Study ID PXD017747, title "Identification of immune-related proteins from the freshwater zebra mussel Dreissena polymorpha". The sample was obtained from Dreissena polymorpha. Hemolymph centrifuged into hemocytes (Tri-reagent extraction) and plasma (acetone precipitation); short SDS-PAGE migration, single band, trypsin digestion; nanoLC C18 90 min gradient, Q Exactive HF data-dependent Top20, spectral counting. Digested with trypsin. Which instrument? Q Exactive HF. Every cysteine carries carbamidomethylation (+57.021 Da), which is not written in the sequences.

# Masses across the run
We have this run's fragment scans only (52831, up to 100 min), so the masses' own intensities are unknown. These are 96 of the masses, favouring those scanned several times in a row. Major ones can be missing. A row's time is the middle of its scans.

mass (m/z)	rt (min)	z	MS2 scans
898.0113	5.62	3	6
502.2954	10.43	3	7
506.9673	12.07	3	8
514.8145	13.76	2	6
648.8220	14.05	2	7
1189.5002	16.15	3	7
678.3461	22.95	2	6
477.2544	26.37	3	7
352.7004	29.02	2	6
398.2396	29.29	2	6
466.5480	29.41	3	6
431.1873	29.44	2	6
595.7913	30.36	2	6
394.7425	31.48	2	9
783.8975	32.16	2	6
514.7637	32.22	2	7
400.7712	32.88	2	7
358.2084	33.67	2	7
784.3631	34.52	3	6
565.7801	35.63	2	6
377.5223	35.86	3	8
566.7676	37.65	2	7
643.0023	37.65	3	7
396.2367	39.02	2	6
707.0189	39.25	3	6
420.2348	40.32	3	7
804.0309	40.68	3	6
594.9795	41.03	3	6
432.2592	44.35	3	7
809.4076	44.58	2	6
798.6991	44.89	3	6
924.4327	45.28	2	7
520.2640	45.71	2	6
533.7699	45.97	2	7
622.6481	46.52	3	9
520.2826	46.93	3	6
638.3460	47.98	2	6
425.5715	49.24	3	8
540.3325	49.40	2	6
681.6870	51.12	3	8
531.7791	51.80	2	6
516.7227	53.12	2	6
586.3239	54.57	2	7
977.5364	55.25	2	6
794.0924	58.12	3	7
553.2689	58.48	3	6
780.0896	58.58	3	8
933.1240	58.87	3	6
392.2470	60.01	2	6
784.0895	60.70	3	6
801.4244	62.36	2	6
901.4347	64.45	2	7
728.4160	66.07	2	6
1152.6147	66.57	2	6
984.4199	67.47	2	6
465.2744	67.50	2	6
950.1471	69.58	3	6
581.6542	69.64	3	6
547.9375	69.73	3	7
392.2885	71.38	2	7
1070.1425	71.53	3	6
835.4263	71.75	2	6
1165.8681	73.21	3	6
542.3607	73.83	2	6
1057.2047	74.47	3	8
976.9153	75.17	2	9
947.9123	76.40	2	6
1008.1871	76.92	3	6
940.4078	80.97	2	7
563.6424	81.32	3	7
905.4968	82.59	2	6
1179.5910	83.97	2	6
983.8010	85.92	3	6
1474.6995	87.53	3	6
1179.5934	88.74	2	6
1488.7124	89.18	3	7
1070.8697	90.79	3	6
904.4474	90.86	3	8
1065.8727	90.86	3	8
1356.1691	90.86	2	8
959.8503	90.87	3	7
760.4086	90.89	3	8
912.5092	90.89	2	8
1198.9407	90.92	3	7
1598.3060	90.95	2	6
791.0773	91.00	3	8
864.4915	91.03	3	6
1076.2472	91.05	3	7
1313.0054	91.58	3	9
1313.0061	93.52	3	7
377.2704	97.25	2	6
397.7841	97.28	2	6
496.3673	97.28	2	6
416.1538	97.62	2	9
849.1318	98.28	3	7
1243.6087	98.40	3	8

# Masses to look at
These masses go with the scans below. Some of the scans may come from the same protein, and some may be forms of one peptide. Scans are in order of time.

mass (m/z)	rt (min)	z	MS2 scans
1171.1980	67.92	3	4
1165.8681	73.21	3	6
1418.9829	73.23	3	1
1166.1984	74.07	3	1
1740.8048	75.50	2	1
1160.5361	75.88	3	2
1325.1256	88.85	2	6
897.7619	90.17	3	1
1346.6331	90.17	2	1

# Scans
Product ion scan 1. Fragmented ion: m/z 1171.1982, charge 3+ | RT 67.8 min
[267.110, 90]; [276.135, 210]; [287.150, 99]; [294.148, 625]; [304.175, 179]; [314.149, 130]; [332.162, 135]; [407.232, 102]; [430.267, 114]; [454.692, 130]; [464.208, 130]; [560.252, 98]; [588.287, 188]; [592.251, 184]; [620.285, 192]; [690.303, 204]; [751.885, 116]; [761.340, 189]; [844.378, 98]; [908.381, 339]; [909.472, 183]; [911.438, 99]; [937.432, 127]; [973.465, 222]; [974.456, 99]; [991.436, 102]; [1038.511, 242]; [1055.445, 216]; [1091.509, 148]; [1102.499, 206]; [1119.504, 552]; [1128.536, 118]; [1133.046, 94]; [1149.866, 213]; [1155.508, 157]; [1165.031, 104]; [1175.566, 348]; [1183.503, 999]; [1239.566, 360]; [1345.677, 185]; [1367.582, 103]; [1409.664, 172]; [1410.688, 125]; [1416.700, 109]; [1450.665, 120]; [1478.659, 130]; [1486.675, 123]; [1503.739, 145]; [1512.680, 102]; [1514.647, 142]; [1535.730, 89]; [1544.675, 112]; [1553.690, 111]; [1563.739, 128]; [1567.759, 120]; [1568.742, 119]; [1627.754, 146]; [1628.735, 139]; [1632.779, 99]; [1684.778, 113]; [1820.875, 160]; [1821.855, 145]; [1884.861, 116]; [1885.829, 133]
Peak labels: no ion series assigned
Possible identities: unknown

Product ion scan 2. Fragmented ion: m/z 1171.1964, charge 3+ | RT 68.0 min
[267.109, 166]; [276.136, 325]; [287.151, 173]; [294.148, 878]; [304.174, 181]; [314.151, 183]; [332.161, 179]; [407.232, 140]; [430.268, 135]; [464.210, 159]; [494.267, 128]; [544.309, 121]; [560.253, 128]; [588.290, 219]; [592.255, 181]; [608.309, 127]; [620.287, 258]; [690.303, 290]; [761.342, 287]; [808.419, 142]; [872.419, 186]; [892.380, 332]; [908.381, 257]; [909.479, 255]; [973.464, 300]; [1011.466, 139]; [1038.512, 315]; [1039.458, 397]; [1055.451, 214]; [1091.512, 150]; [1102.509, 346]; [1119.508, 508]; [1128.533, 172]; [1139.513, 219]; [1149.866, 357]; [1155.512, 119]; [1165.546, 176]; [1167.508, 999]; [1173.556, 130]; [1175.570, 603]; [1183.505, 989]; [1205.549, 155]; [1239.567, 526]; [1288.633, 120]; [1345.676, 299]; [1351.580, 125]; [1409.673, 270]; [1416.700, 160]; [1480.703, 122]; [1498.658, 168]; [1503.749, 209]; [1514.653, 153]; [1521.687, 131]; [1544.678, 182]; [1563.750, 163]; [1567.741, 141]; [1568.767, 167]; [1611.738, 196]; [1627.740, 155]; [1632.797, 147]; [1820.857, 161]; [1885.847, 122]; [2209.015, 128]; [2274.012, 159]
Peak labels:
  294.148 y(2) +M(+15.99)K
  407.232 y(3) +I
  494.267 y(4) +S
  608.309 y(5) +N
  872.419 y(7) +TY
  973.464 y(8) +T
  1102.509 y(9) +E
  1239.567 y(10) +H
  620.287 y(10)(2+)
  1409.673 y(12) +GI
  1480.703 y(13) +A
  1567.741 y(14) +S
  304.174 b(2) +FR
  464.210 b(3) +C
  690.303 b(5) +PE
  761.342 b(6) +A
  892.380 b(7) +M
  1039.458 b(8) +F
  1167.508 b(9) +Q
  1351.580 b(11) +PS
  1498.658 b(12) +F
  1611.738 b(13) +L
  1205.549 b(21)(2+)
  276.136 y(2)-18
  430.268 y(4)-64
  544.309 y(5)-64
  808.419 y(7)-64
  1038.512 y(9)-64
  1175.570 y(10)-64
  588.290 y(10)-64(2+)
  1345.676 y(12)-64
  1503.749 y(14)-64
  1632.797 y(15)-64
  287.151 b(2)-17
  2209.015 b(20)-64
  1544.678 b(27)-17(2+)
  1139.513 a(9)
  1149.866 precursor-64(3+)
  267.109 int(HE)
  314.151 int(PSF-18)
  332.161 int(PSF)
Possible identities: {"FRCPEAMFQPSFLGM(+15.99)ESAGIHETTYNSIM(+15.99)K": "tentative", "FRCPEAM(+15.99)FQPSFLGMESAGIHETTYNSIM(+15.99)K": "doubtful"}
The peaks do not settle the modification site.
Source protein: Actin (DPMN_090958, A0A9D4QYS5), if the peptide is right

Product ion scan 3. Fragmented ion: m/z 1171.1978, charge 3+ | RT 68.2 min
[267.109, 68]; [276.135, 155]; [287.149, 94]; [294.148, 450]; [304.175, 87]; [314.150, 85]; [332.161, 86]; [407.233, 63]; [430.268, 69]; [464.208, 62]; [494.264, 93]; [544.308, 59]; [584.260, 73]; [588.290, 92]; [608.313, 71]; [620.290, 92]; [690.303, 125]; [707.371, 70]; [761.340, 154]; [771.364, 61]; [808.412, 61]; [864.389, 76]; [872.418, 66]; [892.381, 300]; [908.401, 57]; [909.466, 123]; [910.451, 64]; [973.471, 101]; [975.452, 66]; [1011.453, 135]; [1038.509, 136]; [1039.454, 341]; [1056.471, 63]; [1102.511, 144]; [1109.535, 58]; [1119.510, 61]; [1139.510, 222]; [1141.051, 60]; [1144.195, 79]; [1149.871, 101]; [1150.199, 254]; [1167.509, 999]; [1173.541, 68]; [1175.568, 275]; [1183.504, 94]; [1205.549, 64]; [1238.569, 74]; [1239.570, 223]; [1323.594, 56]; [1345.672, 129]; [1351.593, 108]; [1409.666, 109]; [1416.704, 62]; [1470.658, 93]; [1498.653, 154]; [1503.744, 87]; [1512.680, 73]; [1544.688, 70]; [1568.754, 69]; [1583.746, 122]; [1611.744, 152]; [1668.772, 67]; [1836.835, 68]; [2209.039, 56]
Peak labels:
  294.148 y(2) +M(+15.99)K
  407.233 y(3) +I
  494.264 y(4) +S
  608.313 y(5) +N
  771.364 y(6) +Y
  872.418 y(7) +T
  973.471 y(8) +T
  1102.511 y(9) +E
  1239.570 y(10) +H
  620.290 y(10)(2+)
  1409.666 y(12) +GI
  304.175 b(2) +FR
  464.208 b(3) +C
  690.303 b(5) +PE
  761.340 b(6) +A
  892.381 b(7) +M
  1039.454 b(8) +F
  1167.509 b(9) +Q
  584.260 b(9)(2+)
  1351.593 b(11) +PS
  1498.653 b(12) +F
  1611.744 b(13) +L
  1668.772 b(14) +G
  908.401 b(15)(2+) +M(+15.99)
  1205.549 b(21)(2+)
  276.135 y(2)-18
  430.268 y(4)-64
  544.308 y(5)-64
  707.371 y(6)-64
  909.466 y(8)-64
  1038.509 y(9)-64
  1175.568 y(10)-64
  588.290 y(10)-64(2+)
  1345.672 y(12)-64
  1416.704 y(13)-64
  1503.744 y(14)-64
  1836.835 y(17)-64
  287.149 b(2)-17
  864.389 a(7)
  1011.453 a(8)
  1139.510 a(9)
  1323.594 a(11)
  1470.658 a(12)
  1583.746 a(13)
  1149.871 precursor-64(3+)
  267.109 int(HE)
  314.150 int(PSF-18)
  332.161 int(PSF)
  1150.199 precursor-64(3+) iso1
Possible identities: {"FRCPEAMFQPSFLGM(+15.99)ESAGIHETTYNSIM(+15.99)K": "confident"}
Source protein: Actin (DPMN_090958, A0A9D4QYS5)

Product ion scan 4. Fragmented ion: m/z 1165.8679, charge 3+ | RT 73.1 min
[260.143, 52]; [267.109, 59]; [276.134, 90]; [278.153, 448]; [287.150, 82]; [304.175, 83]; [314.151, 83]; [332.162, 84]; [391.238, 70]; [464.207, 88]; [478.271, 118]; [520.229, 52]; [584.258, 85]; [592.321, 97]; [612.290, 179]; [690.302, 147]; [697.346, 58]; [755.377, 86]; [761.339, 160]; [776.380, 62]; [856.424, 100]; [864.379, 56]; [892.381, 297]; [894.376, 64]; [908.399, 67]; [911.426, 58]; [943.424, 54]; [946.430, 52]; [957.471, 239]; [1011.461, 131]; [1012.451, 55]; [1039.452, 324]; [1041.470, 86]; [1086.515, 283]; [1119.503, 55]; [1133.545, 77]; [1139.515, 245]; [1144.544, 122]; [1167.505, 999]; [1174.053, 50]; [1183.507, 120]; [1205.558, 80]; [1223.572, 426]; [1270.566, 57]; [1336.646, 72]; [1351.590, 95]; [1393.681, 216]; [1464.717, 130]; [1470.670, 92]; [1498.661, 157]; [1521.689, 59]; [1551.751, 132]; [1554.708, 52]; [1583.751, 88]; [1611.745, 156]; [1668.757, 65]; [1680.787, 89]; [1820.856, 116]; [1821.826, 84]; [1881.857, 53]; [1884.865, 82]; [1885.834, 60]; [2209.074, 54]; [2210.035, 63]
Relative to scan 3, the neutral mass is about 15.99 Da lighter. Shared peaks include scan 3's b(8), b(9), b(9)(2+), b(11), b(12), b(13), b(14) and b(15)(2+). Moved by the same mass: that scan's y(2) to 278.153, y(3) to 391.238, y(4) to 478.271, y(6) to 755.377, y(7) to 856.424.
Peak labels:
  278.153 y(2) +MK
  391.238 y(3) +I
  478.271 y(4) +S
  755.377 y(6) +YN
  856.424 y(7) +T
  957.471 y(8) +T
  1086.515 y(9) +E
  1223.572 y(10) +H
  612.290 y(10)(2+)
  1336.646 y(11) +I
  1393.681 y(12) +G
  697.346 y(12)(2+)
  1464.717 y(13) +A
  1551.751 y(14) +S
  776.380 y(14)(2+)
  1680.787 y(15) +E
  1884.865 y(17) +GM(+15.99)
  304.175 b(2) +FR
  464.207 b(3) +C
  690.302 b(5) +PE
  761.339 b(6) +A
  892.381 b(7) +M
  1039.452 b(8) +F
  520.229 b(8)(2+)
  1167.505 b(9) +Q
  584.258 b(9)(2+)
  1351.590 b(11) +PS
  1498.661 b(12) +F
  1611.745 b(13) +L
  1668.757 b(14) +G
  908.399 b(15)(2+) +M(+15.99)
  260.143 y(2)-18
  1820.856 y(17)-64
  287.150 b(2)-17
  1011.461 a(8)
  1139.515 a(9)
  1470.670 a(12)
  1583.751 a(13)
  267.109 int(HE)
  276.134 int(FQ)
  314.151 int(PSF-18)
  332.162 int(PSF)
Possible identities: {"FRCPEAMFQPSFLGM(+15.99)ESAGIHETTYNSIMK": "confident"}
Source protein: Actin (DPMN_090958, A0A9D4QYS5)

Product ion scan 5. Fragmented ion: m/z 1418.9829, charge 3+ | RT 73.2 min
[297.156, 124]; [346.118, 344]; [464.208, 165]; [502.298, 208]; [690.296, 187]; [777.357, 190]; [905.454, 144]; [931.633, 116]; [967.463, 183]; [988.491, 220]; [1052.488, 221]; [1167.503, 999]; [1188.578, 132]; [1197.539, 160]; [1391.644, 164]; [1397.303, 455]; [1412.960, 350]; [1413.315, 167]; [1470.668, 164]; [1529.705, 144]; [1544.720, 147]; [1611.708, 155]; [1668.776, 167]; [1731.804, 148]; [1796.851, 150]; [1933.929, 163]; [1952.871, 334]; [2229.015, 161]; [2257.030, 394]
Peak labels:
  502.298 y(4)
  777.357 y(6) +CD
  905.454 y(7) +K
  1052.488 y(8) +M(+15.99)
  1529.705 y(12)
  1731.804 y(14) +TT
  464.208 b(3) +FRC
  690.296 b(5) +PE
  1167.503 b(9)
  1668.776 b(14)
  2257.030 b(20)
  1197.539 b(21)(2+) +H
  988.491 y(8)-64
  1796.851 y(15)-64
  1412.960 precursor-17(3+)
Possible identities: {"FRCPEAMFQPSFLGMESAGIHETTYNSIM(+15.99)KCDVDIR picked at isotope +1": "fairly confident"}
Source protein: Actin (DPMN_090958, A0A9D4QYS5)

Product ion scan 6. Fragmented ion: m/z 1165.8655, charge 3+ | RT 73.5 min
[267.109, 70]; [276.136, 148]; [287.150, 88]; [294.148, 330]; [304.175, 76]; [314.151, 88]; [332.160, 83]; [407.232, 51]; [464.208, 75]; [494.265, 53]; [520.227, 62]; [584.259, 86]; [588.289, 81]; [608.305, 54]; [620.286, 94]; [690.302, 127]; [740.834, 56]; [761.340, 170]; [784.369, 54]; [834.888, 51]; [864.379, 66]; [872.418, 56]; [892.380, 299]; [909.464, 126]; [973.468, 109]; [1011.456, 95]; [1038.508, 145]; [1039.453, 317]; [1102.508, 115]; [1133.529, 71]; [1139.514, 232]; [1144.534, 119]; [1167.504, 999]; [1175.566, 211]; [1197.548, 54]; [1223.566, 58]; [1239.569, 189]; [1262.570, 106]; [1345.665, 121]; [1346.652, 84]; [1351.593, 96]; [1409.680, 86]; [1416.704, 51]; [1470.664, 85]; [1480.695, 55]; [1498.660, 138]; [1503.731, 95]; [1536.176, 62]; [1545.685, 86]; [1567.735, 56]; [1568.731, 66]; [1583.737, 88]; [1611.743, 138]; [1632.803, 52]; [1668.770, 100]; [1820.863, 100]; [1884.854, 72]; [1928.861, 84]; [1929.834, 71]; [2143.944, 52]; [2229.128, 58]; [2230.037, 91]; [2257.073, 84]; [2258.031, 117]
Same precursor as scan 4 and at about the same time. A modification may sit on another residue here, which would move the fragments between the two sites. Recurring here: that scan's b(8)(2+), b(9), b(9)(2+), b(11), b(12), b(13), b(14) and y(17).
Peak labels:
  294.148 y(2) +M(+15.99)K
  407.232 y(3) +I
  494.265 y(4) +S
  608.305 y(5) +N
  872.418 y(7) +TY
  973.468 y(8) +T
  1102.508 y(9) +E
  1239.569 y(10) +H
  620.286 y(10)(2+)
  1409.680 y(12) +GI
  1480.695 y(13) +A
  1567.735 y(14) +S
  784.369 y(14)(2+)
  1884.854 y(17) +GME
  304.175 b(2) +FR
  464.208 b(3) +C
  690.302 b(5) +PE
  761.340 b(6) +A
  892.380 b(7) +M
  1039.453 b(8) +F
  520.227 b(8)(2+)
  1167.504 b(9) +Q
  584.259 b(9)(2+)
  1351.593 b(11) +PS
  1498.660 b(12) +F
  1611.743 b(13) +L
  1668.770 b(14) +G
  834.888 b(14)(2+)
  1928.861 b(16) +ME
  2143.944 b(19) +SAG
  1197.548 b(21)(2+) +IH
  276.136 y(2)-18
  909.464 y(8)-64
  1038.508 y(9)-64
  1175.566 y(10)-64
  588.289 y(10)-64(2+)
  1416.704 y(13)-64
  287.150 b(2)-17
  740.834 b(12)-18(2+)
  1536.176 b(27)-18(2+)
  1011.456 a(8)
  1139.514 a(9)
  1470.664 a(12)
  1144.534 precursor-64(3+)
  267.109 int(HE)
  314.151 int(PSF-18)
  332.160 int(PSF)
  1568.731 y(14) iso1
Possible identities: {"FRCPEAMFQPSFLGMESAGIHETTYNSIM(+15.99)K": "confident"}
Source protein: Actin (DPMN_090958, A0A9D4QYS5)

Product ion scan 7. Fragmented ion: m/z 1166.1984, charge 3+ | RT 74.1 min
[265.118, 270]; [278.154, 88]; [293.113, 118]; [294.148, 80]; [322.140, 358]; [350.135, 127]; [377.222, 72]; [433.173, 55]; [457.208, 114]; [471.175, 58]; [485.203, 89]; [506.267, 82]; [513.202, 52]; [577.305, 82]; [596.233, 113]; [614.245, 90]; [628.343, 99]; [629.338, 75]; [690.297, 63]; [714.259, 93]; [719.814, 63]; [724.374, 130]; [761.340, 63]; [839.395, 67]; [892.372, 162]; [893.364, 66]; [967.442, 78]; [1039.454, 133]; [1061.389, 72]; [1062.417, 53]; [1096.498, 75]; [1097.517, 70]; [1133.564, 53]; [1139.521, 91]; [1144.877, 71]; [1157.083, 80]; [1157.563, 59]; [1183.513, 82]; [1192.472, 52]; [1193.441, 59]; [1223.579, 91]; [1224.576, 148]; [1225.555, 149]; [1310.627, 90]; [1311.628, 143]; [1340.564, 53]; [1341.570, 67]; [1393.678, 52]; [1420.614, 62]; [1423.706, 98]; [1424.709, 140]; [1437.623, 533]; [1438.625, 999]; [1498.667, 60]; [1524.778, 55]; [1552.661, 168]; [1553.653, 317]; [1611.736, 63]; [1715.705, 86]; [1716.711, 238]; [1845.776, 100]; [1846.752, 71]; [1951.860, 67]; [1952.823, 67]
Peak labels:
  278.154 y(2) +MK
  1223.579 y(10)
  1393.678 y(12) +GI
  690.297 b(5)
  761.340 b(6) +A
  892.372 b(7) +M
  1039.454 b(8) +F
  1498.667 b(12)
  1611.736 b(13) +L
  839.395 y(7)-17
  1224.576 y(10) iso1
Possible identities: {"FRCPEAMFQPSFLGM(+15.99)ESAGIHETTYNSIMK picked at isotope +1": "fairly confident"}
Source protein: Actin (DPMN_090958, A0A9D4QYS5)

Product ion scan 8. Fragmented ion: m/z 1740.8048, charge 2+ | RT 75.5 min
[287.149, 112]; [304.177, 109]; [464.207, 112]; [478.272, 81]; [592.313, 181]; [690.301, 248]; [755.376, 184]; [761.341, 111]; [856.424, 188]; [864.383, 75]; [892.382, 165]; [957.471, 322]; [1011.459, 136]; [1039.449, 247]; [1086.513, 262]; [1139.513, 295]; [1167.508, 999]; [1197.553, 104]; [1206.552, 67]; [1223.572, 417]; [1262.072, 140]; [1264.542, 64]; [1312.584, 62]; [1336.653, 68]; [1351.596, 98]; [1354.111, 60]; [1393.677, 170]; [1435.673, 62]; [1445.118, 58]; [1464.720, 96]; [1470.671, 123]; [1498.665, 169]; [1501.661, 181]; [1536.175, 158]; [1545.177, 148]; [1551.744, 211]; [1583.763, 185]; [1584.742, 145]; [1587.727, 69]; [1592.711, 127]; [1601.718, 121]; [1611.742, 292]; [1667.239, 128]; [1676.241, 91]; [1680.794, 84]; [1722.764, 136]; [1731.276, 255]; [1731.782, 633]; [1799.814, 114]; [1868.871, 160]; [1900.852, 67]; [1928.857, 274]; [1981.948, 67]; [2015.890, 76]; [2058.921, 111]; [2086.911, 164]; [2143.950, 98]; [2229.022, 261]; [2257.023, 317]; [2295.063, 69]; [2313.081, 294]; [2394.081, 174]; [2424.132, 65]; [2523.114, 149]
Peak labels:
  478.272 y(4)
  592.313 y(5) +N
  755.376 y(6) +Y
  856.424 y(7) +T
  957.471 y(8) +T
  1086.513 y(9) +E
  1223.572 y(10) +H
  1336.653 y(11) +I
  1393.677 y(12) +G
  1464.720 y(13) +A
  1551.744 y(14) +S
  1680.794 y(15) +E
  1868.871 y(17) +GM
  1981.948 y(18) +L
  2313.081 y(21) +PSF
  304.177 b(2) +FR
  464.207 b(3) +C
  690.301 b(5) +PE
  761.341 b(6) +A
  892.382 b(7) +M
  1039.449 b(8) +F
  1167.508 b(9) +Q
  1264.542 b(10) +P
  1351.596 b(11) +S
  1498.665 b(12) +F
  1611.742 b(13) +L
  1799.814 b(15) +GM
  1928.857 b(16) +E
  2015.890 b(17) +S
  2086.911 b(18) +A
  2143.950 b(19) +G
  2257.023 b(20) +I
  2394.081 b(21) +H
  1197.553 b(21)(2+)
  2523.114 b(22) +E
  1262.072 b(22)(2+)
  1312.584 b(23)(2+) +T
  1501.661 b(26)(2+) +TYN
  1545.177 b(27)(2+) +S
  1601.718 b(28)(2+) +I
  1667.239 b(29)(2+) +M
  1206.552 y(10)-17
  2295.063 y(21)-18
  2424.132 y(22)-17
  287.149 b(2)-17
  1354.111 b(24)-18(2+)
  1536.175 b(27)-18(2+)
  1592.711 b(28)-18(2+)
  864.383 a(7)
  1011.459 a(8)
  1139.513 a(9)
  1470.671 a(12)
  1900.852 a(16)
  2058.921 a(18)
  2229.022 a(20)
  1731.276 precursor-18(2+)
  1731.782 precursor-17(2+)
Possible identities: {"FRCPEAMFQPSFLGMESAGIHETTYNSIMK picked at isotope +1": "confident"}
Source protein: Actin (DPMN_090958, A0A9D4QYS5)

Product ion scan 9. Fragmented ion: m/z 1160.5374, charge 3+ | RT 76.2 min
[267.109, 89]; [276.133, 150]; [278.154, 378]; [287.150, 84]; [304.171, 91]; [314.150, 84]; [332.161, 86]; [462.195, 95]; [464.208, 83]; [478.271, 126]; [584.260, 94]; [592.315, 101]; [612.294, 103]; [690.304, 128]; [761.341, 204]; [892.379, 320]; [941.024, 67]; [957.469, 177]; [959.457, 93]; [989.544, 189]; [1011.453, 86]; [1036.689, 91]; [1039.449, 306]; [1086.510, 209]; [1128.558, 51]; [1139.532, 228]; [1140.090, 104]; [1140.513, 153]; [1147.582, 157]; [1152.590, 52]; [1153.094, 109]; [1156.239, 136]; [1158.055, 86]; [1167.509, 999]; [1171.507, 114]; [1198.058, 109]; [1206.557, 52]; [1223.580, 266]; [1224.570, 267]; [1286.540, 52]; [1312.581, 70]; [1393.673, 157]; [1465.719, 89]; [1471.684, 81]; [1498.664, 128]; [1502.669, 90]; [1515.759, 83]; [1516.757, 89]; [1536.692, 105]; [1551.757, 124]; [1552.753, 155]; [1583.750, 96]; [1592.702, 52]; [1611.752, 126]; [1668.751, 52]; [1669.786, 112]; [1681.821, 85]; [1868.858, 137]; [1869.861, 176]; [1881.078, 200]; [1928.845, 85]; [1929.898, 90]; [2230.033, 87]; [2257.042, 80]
Relative to scan 6, the neutral mass is about 15.98 Da lighter. Shared peaks include scan 6's b(7), b(8), b(9), b(9)(2+), b(12), b(13), b(14) and b(16). Moved by the same mass: that scan's y(4) to 478.271, y(5) to 592.315, y(8) to 957.469, y(9) to 1086.510, y(10) to 1223.580.
Peak labels:
  278.154 y(2) +MK
  478.271 y(4) +SI
  592.315 y(5) +N
  957.469 y(8) +TTY
  1086.510 y(9) +E
  1223.580 y(10) +H
  612.294 y(10)(2+)
  1393.673 y(12) +GI
  1551.757 y(14) +SA
  1868.858 y(17) +GME
  304.171 b(2) +FR
  464.208 b(3) +C
  690.304 b(5) +PE
  761.341 b(6) +A
  892.379 b(7) +M
  1039.449 b(8) +F
  1167.509 b(9) +Q
  584.260 b(9)(2+)
  1498.664 b(12) +PSF
  1611.752 b(13) +L
  1668.751 b(14) +G
  1928.845 b(16) +ME
  2257.042 b(20)
  1312.581 b(23)(2+) +HET
  1206.557 y(10)-17
  287.150 b(2)-17
  1536.692 b(27)-17(2+)
  1592.702 b(28)-18(2+)
  1011.453 a(8)
  1583.750 a(13)
  267.109 int(HE)
  276.133 int(FQ)
  314.150 int(PSF-18)
  332.161 int(PSF)
  1552.753 y(14) iso1
  1869.861 y(17) iso1
Possible identities: {"FRCPEAMFQPSFLGMESAGIHETTYNSIMK": "confident"}
Source protein: Actin (DPMN_090958, A0A9D4QYS5)

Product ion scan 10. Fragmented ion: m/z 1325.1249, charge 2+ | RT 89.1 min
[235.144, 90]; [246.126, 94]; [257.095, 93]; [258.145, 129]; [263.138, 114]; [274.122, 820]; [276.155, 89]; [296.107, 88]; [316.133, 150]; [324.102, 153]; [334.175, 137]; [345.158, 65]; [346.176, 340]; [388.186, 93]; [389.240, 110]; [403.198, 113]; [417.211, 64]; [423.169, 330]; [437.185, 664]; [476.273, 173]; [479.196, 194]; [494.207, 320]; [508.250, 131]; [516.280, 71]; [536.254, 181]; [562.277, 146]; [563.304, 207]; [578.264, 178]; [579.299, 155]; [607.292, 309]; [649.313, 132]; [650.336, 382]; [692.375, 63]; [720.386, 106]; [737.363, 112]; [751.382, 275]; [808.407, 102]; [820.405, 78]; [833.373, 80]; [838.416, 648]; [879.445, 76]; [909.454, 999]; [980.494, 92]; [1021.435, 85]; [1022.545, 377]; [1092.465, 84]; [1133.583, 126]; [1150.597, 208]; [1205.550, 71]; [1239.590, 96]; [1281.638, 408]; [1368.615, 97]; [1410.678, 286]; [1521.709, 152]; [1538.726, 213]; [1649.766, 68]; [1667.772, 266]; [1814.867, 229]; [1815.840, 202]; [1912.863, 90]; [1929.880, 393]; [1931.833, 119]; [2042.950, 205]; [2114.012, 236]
Peak labels:
  276.155 y(2) +EK
  389.240 y(3) +L
  476.273 y(4) +S
  563.304 y(5) +S
  650.336 y(6) +S
  751.382 y(7) +T
  838.416 y(8) +S
  909.454 y(9) +A
  1022.545 y(10) +I
  1150.597 y(11) +Q
  1281.638 y(12) +M
  1410.678 y(13) +E
  1538.726 y(14) +Q
  1667.772 y(15) +E
  1929.880 y(17) +DF
  2042.950 y(18) +L
  2114.012 y(19) +A
  274.122 b(2) +LC
  437.185 b(3) +Y
  536.254 b(4) +V
  607.292 b(5) +A
  1368.615 b(11)
  258.145 y(2)-18
  820.405 y(8)-18
  1521.709 y(14)-17
  1649.766 y(15)-18
  1912.863 y(17)-17
  246.126 a(2)
  579.299 a(5)
  235.144 int(YV-28)
  263.138 int(YV)
  296.107 int(CY-28)
  324.102 int(CY)
  334.175 int(YVA)
  423.169 int(CYV)
  494.207 int(CYVA)
Possible identities: {"LCYVALDFEQEMQIASTSSSLEK": "confident"}
Source protein: Actin (DPMN_090958, A0A9D4QYS5)

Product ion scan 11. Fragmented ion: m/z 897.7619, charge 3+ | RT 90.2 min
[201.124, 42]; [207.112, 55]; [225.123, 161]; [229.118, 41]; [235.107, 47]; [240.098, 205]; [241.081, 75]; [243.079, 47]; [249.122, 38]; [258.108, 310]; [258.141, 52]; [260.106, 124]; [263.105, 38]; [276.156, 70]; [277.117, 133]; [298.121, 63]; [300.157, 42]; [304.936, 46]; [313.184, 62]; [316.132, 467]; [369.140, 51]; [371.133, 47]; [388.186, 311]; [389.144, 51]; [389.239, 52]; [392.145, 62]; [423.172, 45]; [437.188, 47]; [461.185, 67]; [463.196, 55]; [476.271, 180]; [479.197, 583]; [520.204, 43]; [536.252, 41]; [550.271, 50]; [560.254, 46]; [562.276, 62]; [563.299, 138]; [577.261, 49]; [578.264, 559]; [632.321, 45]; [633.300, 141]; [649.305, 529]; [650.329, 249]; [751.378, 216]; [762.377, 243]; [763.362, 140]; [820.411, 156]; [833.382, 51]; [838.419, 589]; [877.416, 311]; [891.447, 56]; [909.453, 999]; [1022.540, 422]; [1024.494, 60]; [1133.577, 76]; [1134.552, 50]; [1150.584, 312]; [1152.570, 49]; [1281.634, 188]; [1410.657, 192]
Relative to scan 10, this peptide measures about 42.03 Da heavier. Recurring here: scan 10's y(6), y(7), y(8), y(9), y(10), y(11), y(12) and y(13). Shifted by that mass: that scan's b(5) to 649.305.
Peak labels:
  276.156 y(2) +EK
  389.239 y(3) +L
  476.271 y(4) +S
  563.299 y(5) +S
  650.329 y(6) +S
  751.378 y(7) +T
  838.419 y(8) +S
  909.453 y(9) +A
  1022.540 y(10) +I
  1150.584 y(11) +Q
  1281.634 y(12) +M
  1410.657 y(13) +E
  316.132 b(2) +(+42.01)-LC
  479.197 b(3) +Y
  578.264 b(4) +V
  649.305 b(5) +A
  762.377 b(6) +L
  877.416 b(7) +D
  1024.494 b(8) +F
  258.141 y(2)-18
  632.321 y(6)-18
  633.300 y(6)-17
  820.411 y(8)-18
  891.447 y(9)-18
  1133.577 y(11)-17
  298.121 b(2)-18
  461.185 b(3)-18
  560.254 b(4)-18
  550.271 a(4)
  201.124 int(SL)
  229.118 int(LD)
  235.107 int(DF-28)
  240.098 int(EQ-18)
  249.122 int(FE-28)
  258.108 int(EQ)
  260.106 int(MQ)
  263.105 int(DF)
  277.117 int(FE)
  300.157 int(ALD)
  313.184 int(QIA)
  392.145 int(DFE)
  423.172 int(CYV)
  520.204 int(DFEQ)
Possible identities: {"(+42.01)-LCYVALDFEQEMQIASTSSSLEK": "fairly confident"}
Source protein: Actin (DPMN_090958, A0A9D4QYS5)

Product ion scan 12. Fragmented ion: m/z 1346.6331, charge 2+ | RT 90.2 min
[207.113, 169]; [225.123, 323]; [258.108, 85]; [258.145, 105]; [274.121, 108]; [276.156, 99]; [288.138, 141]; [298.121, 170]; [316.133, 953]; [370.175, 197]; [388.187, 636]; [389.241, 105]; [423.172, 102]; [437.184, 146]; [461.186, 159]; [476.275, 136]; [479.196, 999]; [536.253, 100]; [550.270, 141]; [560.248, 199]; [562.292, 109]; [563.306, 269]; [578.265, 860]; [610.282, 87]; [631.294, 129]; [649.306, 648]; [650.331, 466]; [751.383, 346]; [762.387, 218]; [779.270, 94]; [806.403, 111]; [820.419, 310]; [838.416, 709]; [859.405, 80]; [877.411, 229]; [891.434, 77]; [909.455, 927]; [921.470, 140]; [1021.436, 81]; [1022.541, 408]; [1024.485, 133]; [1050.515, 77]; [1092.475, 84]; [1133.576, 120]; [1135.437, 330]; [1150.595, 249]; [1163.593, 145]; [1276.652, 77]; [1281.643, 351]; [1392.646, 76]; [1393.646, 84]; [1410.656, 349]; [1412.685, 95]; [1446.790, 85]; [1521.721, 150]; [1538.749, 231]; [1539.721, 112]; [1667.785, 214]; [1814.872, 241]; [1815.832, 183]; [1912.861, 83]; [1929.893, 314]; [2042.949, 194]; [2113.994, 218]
Peak labels: no ion series assigned
Possible identities: unidentified

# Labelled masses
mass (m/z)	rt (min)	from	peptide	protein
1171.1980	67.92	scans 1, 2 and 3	FRCPEAMFQPSFLGM(+15.99)ESAGIHETTYNSIM(+15.99)K	Actin (A0A9D4QYS5)
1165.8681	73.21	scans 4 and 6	FRCPEAMFQPSFLGM(+15.99)ESAGIHETTYNSIMK	Actin (A0A9D4QYS5)
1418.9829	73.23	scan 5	FRCPEAMFQPSFLGMESAGIHETTYNSIM(+15.99)KCDVDIR picked at isotope +1	Actin (A0A9D4QYS5)
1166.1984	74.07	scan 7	FRCPEAMFQPSFLGM(+15.99)ESAGIHETTYNSIMK picked at isotope +1	Actin (A0A9D4QYS5)
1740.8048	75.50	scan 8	FRCPEAMFQPSFLGMESAGIHETTYNSIMK picked at isotope +1	Actin (A0A9D4QYS5)
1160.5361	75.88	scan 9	FRCPEAMFQPSFLGMESAGIHETTYNSIMK	Actin (A0A9D4QYS5)
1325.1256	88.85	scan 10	LCYVALDFEQEMQIASTSSSLEK	Actin (A0A9D4QYS5)
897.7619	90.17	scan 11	(+42.01)-LCYVALDFEQEMQIASTSSSLEK	Actin (A0A9D4QYS5)
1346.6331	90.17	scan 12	unknown	-

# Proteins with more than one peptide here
- Scans 3, 4, 5, 6, 7, 8, 9, 10 and 11: 3 peptides of Actin (DPMN_090958, A0A9D4QYS5). These scans cover residues 217-239 and 256-291 of its 376 residues. Scan 2 may belong here too.